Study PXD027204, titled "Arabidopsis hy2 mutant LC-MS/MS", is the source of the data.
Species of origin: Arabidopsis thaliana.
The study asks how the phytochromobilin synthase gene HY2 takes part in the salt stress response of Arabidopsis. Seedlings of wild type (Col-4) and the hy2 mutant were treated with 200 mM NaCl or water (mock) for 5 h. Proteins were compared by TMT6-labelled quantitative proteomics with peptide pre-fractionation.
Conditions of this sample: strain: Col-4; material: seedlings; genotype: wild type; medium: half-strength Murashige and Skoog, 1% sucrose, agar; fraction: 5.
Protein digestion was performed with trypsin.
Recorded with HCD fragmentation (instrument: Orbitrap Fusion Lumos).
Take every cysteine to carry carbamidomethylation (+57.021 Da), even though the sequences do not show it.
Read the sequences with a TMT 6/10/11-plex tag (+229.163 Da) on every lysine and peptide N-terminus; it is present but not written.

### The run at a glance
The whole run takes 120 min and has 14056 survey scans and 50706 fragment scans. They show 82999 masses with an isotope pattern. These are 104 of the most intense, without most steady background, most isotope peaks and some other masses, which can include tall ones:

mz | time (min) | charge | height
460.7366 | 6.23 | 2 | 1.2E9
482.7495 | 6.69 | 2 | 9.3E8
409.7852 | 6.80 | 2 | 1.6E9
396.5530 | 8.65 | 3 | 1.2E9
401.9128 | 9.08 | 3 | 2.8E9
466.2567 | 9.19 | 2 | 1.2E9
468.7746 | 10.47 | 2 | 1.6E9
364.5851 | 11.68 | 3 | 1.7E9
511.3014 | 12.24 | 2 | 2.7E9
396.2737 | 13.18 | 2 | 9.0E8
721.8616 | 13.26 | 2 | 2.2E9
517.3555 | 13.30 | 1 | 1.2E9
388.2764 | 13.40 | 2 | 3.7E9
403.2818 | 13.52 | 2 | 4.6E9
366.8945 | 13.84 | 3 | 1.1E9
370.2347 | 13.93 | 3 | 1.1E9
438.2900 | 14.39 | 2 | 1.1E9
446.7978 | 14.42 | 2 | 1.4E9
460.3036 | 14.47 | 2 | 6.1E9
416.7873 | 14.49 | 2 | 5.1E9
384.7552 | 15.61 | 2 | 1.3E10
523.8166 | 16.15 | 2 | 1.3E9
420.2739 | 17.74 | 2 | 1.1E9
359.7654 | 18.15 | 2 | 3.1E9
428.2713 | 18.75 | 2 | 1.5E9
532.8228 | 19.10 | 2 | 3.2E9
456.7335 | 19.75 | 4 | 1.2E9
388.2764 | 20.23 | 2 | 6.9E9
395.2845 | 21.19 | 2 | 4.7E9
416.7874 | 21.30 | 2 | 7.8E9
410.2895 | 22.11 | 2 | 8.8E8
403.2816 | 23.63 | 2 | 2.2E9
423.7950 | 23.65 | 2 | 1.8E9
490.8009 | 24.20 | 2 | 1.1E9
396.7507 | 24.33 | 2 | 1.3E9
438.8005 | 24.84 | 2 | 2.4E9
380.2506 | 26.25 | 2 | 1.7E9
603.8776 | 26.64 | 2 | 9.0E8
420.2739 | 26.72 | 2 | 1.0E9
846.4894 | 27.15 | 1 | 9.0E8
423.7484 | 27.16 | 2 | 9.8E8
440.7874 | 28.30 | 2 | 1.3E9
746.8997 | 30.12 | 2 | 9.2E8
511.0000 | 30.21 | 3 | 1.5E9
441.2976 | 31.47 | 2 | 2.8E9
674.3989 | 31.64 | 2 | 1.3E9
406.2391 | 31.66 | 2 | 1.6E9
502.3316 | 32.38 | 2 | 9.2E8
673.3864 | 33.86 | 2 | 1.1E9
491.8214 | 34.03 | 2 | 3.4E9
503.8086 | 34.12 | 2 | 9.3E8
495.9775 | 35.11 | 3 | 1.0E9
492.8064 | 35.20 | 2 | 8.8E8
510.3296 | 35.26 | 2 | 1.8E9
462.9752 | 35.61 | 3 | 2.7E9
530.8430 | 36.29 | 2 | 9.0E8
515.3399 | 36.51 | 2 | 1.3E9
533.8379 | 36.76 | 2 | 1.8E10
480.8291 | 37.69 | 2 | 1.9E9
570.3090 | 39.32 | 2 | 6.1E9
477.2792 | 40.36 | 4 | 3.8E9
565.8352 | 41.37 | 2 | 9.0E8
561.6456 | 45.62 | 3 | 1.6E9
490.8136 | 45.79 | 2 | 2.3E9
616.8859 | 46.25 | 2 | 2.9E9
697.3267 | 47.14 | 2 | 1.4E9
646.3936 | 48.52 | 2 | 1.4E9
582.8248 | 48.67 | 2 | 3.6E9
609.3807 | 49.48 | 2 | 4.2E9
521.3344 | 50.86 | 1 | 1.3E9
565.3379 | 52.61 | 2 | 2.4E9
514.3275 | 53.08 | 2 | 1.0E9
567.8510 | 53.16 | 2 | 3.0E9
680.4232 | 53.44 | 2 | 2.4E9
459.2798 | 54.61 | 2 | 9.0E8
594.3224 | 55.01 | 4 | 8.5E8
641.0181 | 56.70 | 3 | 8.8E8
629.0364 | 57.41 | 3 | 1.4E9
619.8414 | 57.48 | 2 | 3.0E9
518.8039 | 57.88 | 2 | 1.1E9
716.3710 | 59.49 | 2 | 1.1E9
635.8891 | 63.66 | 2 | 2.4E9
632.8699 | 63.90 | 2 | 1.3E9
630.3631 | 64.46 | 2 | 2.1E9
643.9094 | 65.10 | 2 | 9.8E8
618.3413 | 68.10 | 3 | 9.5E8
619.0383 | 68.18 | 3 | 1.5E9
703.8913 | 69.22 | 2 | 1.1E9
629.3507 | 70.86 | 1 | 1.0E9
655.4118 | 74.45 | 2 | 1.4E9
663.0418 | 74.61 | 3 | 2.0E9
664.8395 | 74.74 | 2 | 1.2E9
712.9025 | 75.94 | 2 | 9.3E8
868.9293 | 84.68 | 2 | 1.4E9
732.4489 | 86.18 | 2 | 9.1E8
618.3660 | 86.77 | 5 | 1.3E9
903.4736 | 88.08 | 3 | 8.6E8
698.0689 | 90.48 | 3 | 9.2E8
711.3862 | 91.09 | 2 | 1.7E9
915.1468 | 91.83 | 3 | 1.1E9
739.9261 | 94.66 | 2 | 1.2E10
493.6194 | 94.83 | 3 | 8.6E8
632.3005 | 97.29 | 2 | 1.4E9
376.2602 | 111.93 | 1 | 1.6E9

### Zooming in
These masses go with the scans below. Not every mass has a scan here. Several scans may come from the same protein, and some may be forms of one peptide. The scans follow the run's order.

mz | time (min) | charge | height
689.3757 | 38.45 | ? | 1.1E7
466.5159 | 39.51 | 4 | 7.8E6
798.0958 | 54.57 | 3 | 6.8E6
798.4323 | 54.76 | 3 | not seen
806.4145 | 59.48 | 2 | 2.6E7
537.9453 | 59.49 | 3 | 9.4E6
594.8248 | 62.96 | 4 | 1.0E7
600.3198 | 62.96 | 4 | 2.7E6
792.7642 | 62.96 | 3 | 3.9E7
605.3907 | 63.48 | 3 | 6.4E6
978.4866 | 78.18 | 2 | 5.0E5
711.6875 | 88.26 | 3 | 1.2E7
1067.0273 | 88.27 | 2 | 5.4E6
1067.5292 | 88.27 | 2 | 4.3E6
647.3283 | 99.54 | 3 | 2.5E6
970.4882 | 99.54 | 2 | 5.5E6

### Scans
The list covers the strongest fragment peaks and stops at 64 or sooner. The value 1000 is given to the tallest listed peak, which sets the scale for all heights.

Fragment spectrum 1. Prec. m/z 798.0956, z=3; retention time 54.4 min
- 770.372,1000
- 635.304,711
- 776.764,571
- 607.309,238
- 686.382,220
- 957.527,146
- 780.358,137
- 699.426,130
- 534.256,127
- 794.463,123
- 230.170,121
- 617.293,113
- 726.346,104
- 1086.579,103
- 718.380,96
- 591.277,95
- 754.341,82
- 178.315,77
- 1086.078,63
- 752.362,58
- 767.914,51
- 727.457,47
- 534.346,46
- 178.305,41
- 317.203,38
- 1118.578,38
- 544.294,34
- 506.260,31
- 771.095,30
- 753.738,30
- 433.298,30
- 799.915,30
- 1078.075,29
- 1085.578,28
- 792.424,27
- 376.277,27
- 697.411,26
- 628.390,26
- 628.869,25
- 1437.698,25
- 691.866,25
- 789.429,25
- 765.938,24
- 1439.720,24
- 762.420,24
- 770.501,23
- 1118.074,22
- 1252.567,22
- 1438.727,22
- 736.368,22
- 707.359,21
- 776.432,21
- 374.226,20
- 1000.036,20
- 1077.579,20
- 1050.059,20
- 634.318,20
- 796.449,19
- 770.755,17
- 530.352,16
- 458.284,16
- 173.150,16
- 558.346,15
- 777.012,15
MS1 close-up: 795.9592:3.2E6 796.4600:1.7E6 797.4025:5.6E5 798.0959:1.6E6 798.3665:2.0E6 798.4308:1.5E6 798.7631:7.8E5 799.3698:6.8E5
Explained peaks: 230.170: tag ion | 376.277: y1 | 433.298: y2 | 530.352: a4 | 534.346: y3 | 558.346: b4 | 697.411: y4 | 718.380: b9 2+ | 776.764: precursor-CH4SO 3+ | 792.424: precursor-NH3 3+ | 794.463: y5 | 799.915: b10 2+ | 957.527: y6
Rank 1: TGGLM[Oxidation]KEEDYPYTGK, 90%
Protein: Cysteine protease RD19A (RD19A, P43296)

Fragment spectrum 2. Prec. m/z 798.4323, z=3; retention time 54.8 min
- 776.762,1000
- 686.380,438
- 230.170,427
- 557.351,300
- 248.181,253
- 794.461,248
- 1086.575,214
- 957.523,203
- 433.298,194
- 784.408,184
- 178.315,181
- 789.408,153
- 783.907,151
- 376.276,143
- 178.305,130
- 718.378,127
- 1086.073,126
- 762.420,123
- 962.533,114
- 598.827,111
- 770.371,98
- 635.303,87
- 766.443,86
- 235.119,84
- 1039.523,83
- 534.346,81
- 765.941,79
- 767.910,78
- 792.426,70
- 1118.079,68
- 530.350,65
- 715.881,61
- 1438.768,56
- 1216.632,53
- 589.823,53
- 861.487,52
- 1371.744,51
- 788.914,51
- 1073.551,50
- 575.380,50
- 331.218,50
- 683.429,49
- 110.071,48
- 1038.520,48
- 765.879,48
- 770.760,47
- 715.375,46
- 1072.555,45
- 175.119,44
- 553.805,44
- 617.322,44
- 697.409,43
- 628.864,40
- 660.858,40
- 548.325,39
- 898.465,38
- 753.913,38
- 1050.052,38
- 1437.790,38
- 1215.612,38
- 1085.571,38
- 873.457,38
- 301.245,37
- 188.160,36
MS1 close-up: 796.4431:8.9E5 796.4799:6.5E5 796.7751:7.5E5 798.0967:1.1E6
Explained peaks: 230.170: tag ion | 331.218: b1 | 376.276: y1 | 433.298: y2 | 534.346: y3 | 697.409: y4 | 718.378: b9 2+ | 776.762: precursor-CH4SO 3+ | 792.426: precursor-NH3 3+ | 794.461: y5 | 957.523: y6 | 1072.555: y7 | 1073.551: y7 iso1 | 1371.744: b9-CH4SO
Rank 1: TGGLM[Oxidation]KEEDYPYTGK isolated at M+1, 99%
Protein: Cysteine protease RD19A (RD19A, P43296)

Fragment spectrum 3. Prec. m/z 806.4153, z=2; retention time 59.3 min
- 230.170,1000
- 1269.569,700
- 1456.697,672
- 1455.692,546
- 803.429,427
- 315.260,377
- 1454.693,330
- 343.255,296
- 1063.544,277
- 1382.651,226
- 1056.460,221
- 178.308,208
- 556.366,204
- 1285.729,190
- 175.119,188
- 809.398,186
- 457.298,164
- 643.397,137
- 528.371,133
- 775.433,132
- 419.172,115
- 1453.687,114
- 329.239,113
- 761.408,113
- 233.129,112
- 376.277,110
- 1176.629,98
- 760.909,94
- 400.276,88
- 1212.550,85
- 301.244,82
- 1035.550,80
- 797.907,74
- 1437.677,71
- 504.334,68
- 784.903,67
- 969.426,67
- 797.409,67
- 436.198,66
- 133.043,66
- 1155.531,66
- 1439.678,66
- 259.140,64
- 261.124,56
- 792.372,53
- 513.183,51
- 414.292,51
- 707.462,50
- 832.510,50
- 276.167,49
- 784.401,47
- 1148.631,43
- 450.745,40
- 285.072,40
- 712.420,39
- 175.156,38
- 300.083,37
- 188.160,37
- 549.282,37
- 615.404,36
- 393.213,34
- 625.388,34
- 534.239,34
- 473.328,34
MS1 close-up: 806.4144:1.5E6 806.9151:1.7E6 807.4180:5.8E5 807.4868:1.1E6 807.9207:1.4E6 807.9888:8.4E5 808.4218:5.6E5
Explained peaks: 133.043: immonium C(cam) | 175.119: y1 | 230.170: tag ion | 233.129: internal PY-CO | 259.140: y2-NH3 | 261.124: internal PY | 276.167: y2 | 315.260: a1 | 343.255: b1 | 400.276: b2 | 419.172: y3-NH3 | 436.198: y3 | 457.298: b3 | 528.371: a4 | 534.239: internal CPYI | 549.282: y4 | 556.366: b4 | 615.404: a5 | 625.388: b5-H2O | 643.397: b5 | 775.433: a6 | 792.372: y6-NH3 | 797.409: precursor-H2O 2+ | 797.907: precursor-NH3 2+ | 803.429: b6 | 809.398: y6 | 969.426: y7 | 1035.550: a8 | 1056.460: y8 | 1063.544: b8 | 1148.631: a9 | 1155.531: y9 | 1176.629: b9 | 1212.550: y10 | 1269.569: y11
Rank 1: IGGVSCPYICTR, 99%
Protein: Cysteine protease RD19A (RD19A, P43296)

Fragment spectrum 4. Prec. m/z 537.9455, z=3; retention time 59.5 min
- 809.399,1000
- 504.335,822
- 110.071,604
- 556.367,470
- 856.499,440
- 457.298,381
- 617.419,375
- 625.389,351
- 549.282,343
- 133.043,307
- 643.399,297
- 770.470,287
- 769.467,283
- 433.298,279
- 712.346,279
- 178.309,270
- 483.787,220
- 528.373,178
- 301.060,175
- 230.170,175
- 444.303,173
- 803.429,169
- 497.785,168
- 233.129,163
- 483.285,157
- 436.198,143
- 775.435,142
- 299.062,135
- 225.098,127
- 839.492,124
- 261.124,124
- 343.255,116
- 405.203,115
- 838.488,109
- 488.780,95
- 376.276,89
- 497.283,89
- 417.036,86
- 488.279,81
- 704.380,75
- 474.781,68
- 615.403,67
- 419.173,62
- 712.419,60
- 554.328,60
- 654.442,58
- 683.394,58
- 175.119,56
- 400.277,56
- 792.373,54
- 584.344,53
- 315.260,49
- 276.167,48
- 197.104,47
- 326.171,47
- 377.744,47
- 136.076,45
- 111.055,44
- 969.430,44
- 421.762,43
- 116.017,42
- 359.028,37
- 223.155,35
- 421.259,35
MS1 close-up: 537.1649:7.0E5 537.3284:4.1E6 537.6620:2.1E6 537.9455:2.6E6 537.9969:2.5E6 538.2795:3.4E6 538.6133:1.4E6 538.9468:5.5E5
Same neutral mass as scan 3, at another charge and at about the same time. Recurring here: scan 3's b5, b6, y1, y2, y3, y4, y6 and y7.
Explained peaks: 133.043: immonium C(cam) | 136.076: immonium Y | 175.119: y1 | 230.170: tag ion | 276.167: y2 | 315.260: a1 | 343.255: b1 | 400.277: b2 | 405.203: y6 2+ | 419.173: y3-NH3 | 436.198: y3 | 457.298: b3 | 528.373: a4 | 549.282: y4 | 556.367: b4 | 615.403: a5 | 625.389: b5-H2O | 643.399: b5 | 712.346: y5 | 775.435: a6 | 792.373: y6-NH3 | 803.429: b6 | 809.399: y6 | 969.430: y7
Rank 1: IGGVSCPYICTR, 99%
Protein: Cysteine protease RD19A (RD19A, P43296)

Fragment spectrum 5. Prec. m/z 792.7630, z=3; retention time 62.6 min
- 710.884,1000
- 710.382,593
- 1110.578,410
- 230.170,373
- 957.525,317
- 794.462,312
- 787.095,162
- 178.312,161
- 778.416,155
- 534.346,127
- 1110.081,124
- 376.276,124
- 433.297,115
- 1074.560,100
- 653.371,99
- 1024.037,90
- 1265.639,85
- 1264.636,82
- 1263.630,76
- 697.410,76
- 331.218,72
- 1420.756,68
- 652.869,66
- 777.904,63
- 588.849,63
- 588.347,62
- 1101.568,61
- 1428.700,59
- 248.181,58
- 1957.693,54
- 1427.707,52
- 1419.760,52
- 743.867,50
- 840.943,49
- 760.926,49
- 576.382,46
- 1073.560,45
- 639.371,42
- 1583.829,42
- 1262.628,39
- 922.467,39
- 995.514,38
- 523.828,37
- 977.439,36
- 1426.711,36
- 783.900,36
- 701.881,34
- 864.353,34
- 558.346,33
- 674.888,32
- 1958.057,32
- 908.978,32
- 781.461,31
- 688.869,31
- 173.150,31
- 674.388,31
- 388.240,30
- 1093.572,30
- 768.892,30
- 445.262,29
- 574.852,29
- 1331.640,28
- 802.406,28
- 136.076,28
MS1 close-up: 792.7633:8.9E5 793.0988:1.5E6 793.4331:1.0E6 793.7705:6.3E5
Against scan 1, the neutral mass is about 16.00 Da lighter. The peaks in common include that scan's b4, y1, y2, y3, y4, y5 and y6. Shifted by that mass, divided by the ion's charge: that scan's b9 2+ to 710.382.
Explained peaks: 136.076: immonium Y | 230.170: tag ion | 331.218: b1 | 376.276: y1 | 388.240: b2 | 433.297: y2 | 445.262: b3 | 523.828: b6 2+ | 534.346: y3 | 558.346: b4 | 588.347: b7 2+ | 588.849: b7 2+ iso1 | 652.869: b8 2+ | 653.371: b8 2+ iso1 | 697.410: y4 | 710.382: b9 2+ | 710.884: b9 2+ iso1 | 787.095: precursor-NH3 3+ | 794.462: y5 | 957.525: y6 | 1419.760: b9 | 1420.756: b9 iso1
Rank 1: TGGLMKEEDYPYTGK, 99%
Protein: Cysteine protease RD19A (RD19A, P43296)

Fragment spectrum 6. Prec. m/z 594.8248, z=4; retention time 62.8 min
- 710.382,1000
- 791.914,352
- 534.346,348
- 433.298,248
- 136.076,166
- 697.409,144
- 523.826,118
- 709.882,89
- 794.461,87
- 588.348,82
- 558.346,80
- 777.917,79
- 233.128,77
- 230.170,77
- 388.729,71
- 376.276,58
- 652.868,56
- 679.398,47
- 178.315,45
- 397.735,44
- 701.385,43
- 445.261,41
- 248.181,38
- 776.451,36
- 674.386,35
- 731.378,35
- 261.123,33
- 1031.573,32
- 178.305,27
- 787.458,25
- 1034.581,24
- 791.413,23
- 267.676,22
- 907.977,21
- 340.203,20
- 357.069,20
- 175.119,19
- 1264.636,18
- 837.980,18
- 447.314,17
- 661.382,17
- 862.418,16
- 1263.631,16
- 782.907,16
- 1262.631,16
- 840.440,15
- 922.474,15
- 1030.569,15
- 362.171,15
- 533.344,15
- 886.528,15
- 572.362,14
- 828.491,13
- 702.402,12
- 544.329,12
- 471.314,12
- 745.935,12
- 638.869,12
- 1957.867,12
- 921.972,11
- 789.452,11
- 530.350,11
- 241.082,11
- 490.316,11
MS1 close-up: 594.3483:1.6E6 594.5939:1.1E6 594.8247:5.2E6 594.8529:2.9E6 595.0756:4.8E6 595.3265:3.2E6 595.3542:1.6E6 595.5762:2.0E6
Same neutral mass as scan 5, in a different charge state and at about the same time. Recurring here: scan 5's b7 2+, b8 2+, b9 2+, y1, y2, y3, y4 and y5.
Explained peaks: 136.076: immonium Y | 230.170: tag ion | 233.128: internal YP-CO | 261.123: internal YP | 267.676: y3 2+ | 340.203: y4-H2O 2+ | 362.171: internal PYT | 376.276: y1 | 388.729: y5-H2O 2+ | 397.735: y5 2+ | 433.298: y2 | 445.261: b3 | 523.826: b6 2+ | 530.350: a4 | 534.346: y3 | 558.346: b4 | 588.348: b7 2+ | 652.868: b8 2+ | 679.398: y4-H2O | 697.409: y4 | 710.382: b9 2+ | 731.378: internal KEED | 776.451: y5-H2O | 782.907: b10-H2O 2+ | 791.914: b10 2+ | 794.461: y5 | 840.440: b11 2+ | 921.972: b12 2+ | 922.474: b12 2+ iso1
Rank 1: TGGLMKEEDYPYTGK, 99%
Protein: Cysteine protease RD19A (RD19A, P43296)

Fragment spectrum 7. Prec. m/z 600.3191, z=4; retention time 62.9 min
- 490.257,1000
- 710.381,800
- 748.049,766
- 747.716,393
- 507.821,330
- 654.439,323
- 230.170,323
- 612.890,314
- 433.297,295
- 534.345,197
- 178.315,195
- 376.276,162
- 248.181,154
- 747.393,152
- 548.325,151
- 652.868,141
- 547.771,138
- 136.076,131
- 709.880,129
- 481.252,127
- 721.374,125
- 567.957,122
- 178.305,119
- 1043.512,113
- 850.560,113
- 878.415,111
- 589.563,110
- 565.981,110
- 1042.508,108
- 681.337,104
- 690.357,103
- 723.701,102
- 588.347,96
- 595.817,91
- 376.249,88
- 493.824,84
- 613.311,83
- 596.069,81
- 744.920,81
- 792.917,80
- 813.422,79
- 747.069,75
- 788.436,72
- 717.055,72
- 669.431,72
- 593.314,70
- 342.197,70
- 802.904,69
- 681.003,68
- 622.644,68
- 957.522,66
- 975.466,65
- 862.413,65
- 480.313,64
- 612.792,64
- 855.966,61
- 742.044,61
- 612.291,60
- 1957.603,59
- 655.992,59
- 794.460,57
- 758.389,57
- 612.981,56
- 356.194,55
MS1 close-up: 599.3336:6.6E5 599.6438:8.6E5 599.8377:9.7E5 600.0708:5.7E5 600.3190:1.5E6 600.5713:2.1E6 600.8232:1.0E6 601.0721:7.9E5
Relative to scan 6, the neutral mass is about 21.98 Da heavier. The peaks in common include that scan's b7 2+, b8 2+, y1, y2, y3 and y5. Moved by the same mass, divided by the ion's charge: that scan's b9 2+ to 721.374, b10 2+ to 802.904.
Explained peaks: 136.076: immonium Y | 230.170: tag ion | 376.276: y1 | 433.297: y2 | 534.345: y3 | 547.771: y7 2+ | 588.347: b7 2+ | 595.817: precursor-H2O 4+ | 596.069: precursor-H2O 4+ iso1 | 612.291: y8 2+ | 612.792: y8 2+ iso1 | 652.868: b8 2+ | 721.374: b9 2+ | 794.460: y5 | 802.904: b10 2+ | 957.522: y6
Rank 1: TGGLMKEEDYPYTGK + a sodium ion in place of a proton (+21.982 Da) (site open), 90%
Protein: Cysteine protease RD19A (RD19A, P43296)

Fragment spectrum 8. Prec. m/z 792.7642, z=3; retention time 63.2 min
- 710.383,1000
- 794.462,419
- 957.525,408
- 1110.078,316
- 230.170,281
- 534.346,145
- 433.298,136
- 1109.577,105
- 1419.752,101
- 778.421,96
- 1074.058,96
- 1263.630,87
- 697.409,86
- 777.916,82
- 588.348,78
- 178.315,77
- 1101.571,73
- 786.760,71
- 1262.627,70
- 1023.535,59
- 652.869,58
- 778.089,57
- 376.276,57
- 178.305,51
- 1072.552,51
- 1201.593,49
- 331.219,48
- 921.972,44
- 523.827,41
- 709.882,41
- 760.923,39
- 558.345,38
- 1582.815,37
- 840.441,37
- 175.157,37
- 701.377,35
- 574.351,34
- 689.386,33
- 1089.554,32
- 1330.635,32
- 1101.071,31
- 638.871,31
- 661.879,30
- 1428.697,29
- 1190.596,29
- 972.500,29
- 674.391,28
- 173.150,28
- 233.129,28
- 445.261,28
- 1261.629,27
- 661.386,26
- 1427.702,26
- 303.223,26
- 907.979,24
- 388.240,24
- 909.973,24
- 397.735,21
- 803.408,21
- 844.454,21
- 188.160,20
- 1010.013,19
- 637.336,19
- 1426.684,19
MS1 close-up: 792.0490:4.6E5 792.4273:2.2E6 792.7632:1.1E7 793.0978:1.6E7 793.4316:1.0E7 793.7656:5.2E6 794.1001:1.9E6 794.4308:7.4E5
Same neutral mass as scan 6, at another charge and at about the same time. Shared peaks include scan 6's b11 2+, b12 2+, y1, y2, y3, y4, y5 and y5 2+.
Explained peaks: 230.170: tag ion | 303.223: a1 | 331.219: b1 | 376.276: y1 | 388.240: b2 | 397.735: y5 2+ | 433.298: y2 | 445.261: b3 | 523.827: b6 2+ | 534.346: y3 | 558.345: b4 | 588.348: b7 2+ | 652.869: b8 2+ | 689.386: b5 | 697.409: y4 | 701.377: b9-H2O 2+ | 710.383: b9 2+ | 786.760: precursor-H2O 3+ | 794.462: y5 | 840.441: b11 2+ | 844.454: y10 2+ | 909.973: y11 2+ | 921.972: b12 2+ | 957.525: y6 | 972.500: b13 2+ | 1023.535: y14 2+ | 1072.552: y7 | 1201.593: y8 | 1330.635: y9 | 1419.752: b9 | 1582.815: b10
Rank 1: TGGLMKEEDYPYTGK, 99%
Protein: Cysteine protease RD19A (RD19A, P43296)

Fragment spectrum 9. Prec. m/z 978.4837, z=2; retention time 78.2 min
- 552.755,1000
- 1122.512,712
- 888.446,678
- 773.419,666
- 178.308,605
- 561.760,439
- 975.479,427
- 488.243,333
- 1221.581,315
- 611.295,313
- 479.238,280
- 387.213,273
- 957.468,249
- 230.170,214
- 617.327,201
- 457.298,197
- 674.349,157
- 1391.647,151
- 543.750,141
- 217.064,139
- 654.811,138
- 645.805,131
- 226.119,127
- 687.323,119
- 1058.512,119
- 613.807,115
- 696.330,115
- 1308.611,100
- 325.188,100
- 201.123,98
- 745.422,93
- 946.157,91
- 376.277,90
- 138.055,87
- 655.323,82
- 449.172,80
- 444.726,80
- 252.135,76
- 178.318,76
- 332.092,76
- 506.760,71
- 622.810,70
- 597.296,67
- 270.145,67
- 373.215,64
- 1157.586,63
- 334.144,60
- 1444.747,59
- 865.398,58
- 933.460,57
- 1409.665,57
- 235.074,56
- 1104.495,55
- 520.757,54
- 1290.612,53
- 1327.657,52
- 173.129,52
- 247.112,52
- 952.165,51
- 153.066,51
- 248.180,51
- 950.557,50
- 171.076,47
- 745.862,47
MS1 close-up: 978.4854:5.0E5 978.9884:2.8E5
Explained peaks: 230.170: tag ion | 334.144: internal SM[Oxidation]V | 449.172: internal VDSM[Oxidation] | 457.298: b2 | 617.327: b3 | 674.349: b4 | 745.422: a5 | 773.419: b5 | 888.446: b6 | 957.468: b7-H2O | 975.479: b7 | 1058.512: b8-CH4SO | 1104.495: b8-H2O | 1122.512: b8 | 1157.586: b9-CH4SO | 1221.581: b9 | 1290.612: b10-H2O | 1308.611: b10 | 1391.647: b11-H2O | 1409.665: b11
Rank 1: NICGVDSM[Oxidation]VSTVAATVS, 99%
Protein: Cysteine protease RD19A (RD19A, P43296)

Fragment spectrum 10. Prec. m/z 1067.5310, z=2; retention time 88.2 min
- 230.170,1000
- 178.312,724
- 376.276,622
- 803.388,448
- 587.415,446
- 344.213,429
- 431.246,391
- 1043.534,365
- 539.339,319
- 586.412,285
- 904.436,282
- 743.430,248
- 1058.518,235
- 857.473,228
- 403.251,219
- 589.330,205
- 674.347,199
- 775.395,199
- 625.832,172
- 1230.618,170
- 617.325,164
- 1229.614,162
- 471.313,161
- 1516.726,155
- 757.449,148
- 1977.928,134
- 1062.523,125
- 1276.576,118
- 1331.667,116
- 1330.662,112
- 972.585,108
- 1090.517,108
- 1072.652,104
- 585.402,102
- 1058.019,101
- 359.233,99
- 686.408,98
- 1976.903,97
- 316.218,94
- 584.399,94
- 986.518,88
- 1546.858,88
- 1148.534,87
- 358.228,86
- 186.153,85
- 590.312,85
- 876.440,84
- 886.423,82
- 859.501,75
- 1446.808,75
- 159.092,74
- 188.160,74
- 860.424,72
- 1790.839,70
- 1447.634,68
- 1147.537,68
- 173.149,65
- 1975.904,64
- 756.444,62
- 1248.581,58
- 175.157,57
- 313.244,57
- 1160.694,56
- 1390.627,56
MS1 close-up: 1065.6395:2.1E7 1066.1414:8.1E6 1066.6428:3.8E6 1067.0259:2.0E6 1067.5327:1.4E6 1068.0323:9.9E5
Explained peaks: 159.092: immonium W | 230.170: tag ion | 316.218: a1 | 344.213: b1 | 376.276: y1 | 403.251: a2 | 431.246: b2 | 539.339: y2 | 589.330: a3 | 617.325: b3 | 674.347: b4 | 686.408: y3 | 743.430: y4 | 775.395: a5 | 803.388: b5 | 857.473: y5 | 876.440: a6 | 886.423: b6-H2O | 904.436: b6 | 986.518: y6 | 1043.534: y7 | 1058.019: precursor-H2O 2+ | 1058.518: precursor-NH3 2+ | 1062.523: a7 | 1090.517: b7 | 1147.537: b8 | 1148.534: b8 iso1 | 1229.614: y8 | 1230.618: y8 iso1 | 1248.581: a9 | 1276.576: b9 | 1330.662: y9 | 1331.667: y9 iso1 | 1390.627: b10 | 1447.634: b11 | 1516.726: y11
Rank 1: NSWGETWGENGFYK isolated at M+1, 99%
Protein: Cysteine protease RD19A (RD19A, P43296)

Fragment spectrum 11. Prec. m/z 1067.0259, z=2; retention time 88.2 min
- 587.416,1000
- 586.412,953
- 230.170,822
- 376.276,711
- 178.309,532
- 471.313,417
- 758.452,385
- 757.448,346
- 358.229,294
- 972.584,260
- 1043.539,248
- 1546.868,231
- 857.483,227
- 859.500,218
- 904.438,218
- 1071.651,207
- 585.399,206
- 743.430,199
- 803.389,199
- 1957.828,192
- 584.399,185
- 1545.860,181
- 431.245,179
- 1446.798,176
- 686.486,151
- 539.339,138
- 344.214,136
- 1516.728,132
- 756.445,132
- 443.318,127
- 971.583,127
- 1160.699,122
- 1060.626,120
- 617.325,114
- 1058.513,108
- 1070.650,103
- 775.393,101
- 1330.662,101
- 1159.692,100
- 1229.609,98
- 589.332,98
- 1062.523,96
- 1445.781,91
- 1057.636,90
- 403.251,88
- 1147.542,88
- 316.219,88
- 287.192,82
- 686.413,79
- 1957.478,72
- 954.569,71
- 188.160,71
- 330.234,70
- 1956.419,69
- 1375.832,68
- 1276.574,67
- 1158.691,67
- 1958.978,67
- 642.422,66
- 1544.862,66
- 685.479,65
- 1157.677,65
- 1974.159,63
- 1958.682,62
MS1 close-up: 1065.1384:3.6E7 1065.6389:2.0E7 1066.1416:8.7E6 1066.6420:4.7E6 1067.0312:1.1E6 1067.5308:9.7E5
Explained peaks: 230.170: tag ion | 316.219: a1 | 344.214: b1 | 376.276: y1 | 403.251: a2 | 431.245: b2 | 539.339: y2 | 589.332: a3 | 617.325: b3 | 686.413: y3 | 743.430: y4 | 775.393: a5 | 803.389: b5 | 904.438: b6 | 1043.539: y7 | 1058.513: precursor-NH3 2+ | 1147.542: b8 | 1229.609: y8 | 1276.574: b9 | 1330.662: y9 | 1516.728: y11
Rank 1: NSWGETWGENGFYK, 99%
Protein: Cysteine protease RD19A (RD19A, P43296)

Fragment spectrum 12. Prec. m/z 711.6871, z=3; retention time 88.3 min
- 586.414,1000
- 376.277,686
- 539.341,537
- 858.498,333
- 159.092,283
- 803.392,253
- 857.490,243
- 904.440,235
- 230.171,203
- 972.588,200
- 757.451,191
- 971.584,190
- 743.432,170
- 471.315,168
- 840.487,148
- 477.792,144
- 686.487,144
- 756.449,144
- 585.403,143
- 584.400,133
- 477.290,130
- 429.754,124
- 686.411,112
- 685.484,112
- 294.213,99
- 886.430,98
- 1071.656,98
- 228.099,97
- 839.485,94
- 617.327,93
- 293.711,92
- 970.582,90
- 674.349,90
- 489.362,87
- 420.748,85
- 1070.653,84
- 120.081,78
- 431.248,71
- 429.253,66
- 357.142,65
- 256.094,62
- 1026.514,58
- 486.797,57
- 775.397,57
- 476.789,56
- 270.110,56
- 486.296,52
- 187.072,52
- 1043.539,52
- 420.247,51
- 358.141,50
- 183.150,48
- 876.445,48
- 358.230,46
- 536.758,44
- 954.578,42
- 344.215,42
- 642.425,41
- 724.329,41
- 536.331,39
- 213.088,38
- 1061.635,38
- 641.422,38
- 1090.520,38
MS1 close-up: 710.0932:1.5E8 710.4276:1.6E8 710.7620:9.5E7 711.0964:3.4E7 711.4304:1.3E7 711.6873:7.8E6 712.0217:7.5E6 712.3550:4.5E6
Same neutral mass as scan 11, at another charge and at about the same time. Shared peaks include scan 11's b3, b5, b6, y1, y2, y3, y4 and y7.
Explained peaks: 120.081: immonium F | 159.092: immonium W | 230.171: tag ion | 344.215: b1 | 376.277: y1 | 431.248: b2 | 539.341: y2 | 617.327: b3 | 674.349: b4 | 686.411: y3 | 743.432: y4 | 775.397: a5 | 803.392: b5 | 876.445: a6 | 886.430: b6-H2O | 904.440: b6 | 1026.514: y7-NH3 | 1043.539: y7 | 1090.520: b7
Rank 1: NSWGETWGENGFYK, 99%
Protein: Cysteine protease RD19A (RD19A, P43296)
Likely also present: GAIIGDTIVSGTEVPIK (3+, m/z 710.09): 358.230: b2 | 471.315: b3 | 489.362: y2 | 584.400: b4 | 586.414: y3 | 641.422: b5 | 685.484: y4 | 756.449: b6 | 970.582: b8

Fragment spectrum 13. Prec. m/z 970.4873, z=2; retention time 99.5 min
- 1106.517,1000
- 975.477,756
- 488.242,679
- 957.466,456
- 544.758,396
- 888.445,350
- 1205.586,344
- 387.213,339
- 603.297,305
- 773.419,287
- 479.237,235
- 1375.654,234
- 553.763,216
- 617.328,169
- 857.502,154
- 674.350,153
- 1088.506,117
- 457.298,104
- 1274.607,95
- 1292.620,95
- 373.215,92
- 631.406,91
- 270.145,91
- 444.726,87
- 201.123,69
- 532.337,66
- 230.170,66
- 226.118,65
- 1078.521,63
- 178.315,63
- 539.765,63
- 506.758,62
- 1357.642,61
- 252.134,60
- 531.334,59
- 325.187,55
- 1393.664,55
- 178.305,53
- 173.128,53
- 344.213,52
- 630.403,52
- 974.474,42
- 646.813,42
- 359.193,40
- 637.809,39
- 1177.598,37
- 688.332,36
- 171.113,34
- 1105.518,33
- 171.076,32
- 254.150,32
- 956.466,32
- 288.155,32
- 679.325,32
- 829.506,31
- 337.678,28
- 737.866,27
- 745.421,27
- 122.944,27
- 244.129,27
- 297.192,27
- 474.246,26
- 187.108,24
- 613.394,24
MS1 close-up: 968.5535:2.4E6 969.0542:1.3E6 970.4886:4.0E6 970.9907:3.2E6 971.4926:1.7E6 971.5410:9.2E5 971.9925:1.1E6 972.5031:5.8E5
Against scan 9, this peptide measures about 15.99 Da lighter. The peaks in common include scan 9's b2, b3, b4, b5, b6 and b7. Shifted by that mass: that scan's b8 to 1106.517, b9 to 1205.586, b10 to 1292.620, b11 to 1393.664.
Explained peaks: 171.113: internal VA | 173.128: internal TV-CO | 187.108: y2-H2O | 201.123: internal TV | 226.118: internal AAT-H2O | 230.170: tag ion | 244.129: internal AAT | 288.155: y3-H2O | 344.213: b1 | 359.193: y4-H2O | 457.298: b2 | 617.328: b3 | 674.350: b4 | 745.421: a5 | 773.419: b5 | 888.445: b6 | 957.466: b7-H2O | 975.477: b7 | 1078.521: a8 | 1088.506: b8-H2O | 1106.517: b8 | 1177.598: a9 | 1205.586: b9 | 1274.607: b10-H2O | 1292.620: b10 | 1375.654: b11-H2O | 1393.664: b11
Rank 1: NICGVDSMVSTVAATVS, 99%
Protein: Cysteine protease RD19A (RD19A, P43296)

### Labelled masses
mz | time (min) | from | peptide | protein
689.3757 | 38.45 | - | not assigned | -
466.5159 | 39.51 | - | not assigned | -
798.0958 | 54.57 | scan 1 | TGGLM[Oxidation]KEEDYPYTGK | RD19A
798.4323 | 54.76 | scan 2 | TGGLM[Oxidation]KEEDYPYTGK isolated at M+1 | RD19A
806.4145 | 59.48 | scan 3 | IGGVSCPYICTR | RD19A
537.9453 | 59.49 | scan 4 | IGGVSCPYICTR | RD19A
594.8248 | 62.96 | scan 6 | TGGLMKEEDYPYTGK | RD19A
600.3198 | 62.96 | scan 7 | TGGLMKEEDYPYTGK, carrying a sodium ion in place of a proton (+21.982 Da) at an undetermined site | RD19A
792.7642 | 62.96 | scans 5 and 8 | TGGLMKEEDYPYTGK | RD19A
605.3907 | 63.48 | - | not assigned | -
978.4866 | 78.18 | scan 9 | NICGVDSM[Oxidation]VSTVAATVS | RD19A
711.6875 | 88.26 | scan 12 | NSWGETWGENGFYK | RD19A
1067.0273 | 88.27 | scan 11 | NSWGETWGENGFYK | RD19A
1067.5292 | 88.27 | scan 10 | NSWGETWGENGFYK isolated at M+1 | RD19A
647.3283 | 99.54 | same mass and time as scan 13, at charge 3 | NICGVDSMVSTVAATVS | RD19A
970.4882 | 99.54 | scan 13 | NICGVDSMVSTVAATVS | RD19A

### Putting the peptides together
- Scans 1, 2, 3, 4, 5, 6, 7, 8, 9, 10, 11, 12 and 13: 4 peptides of Cysteine protease RD19A (RD19A, P43296). These scans cover residues 221-235, 287-298, 329-342 and 348-364 of its 368 residues.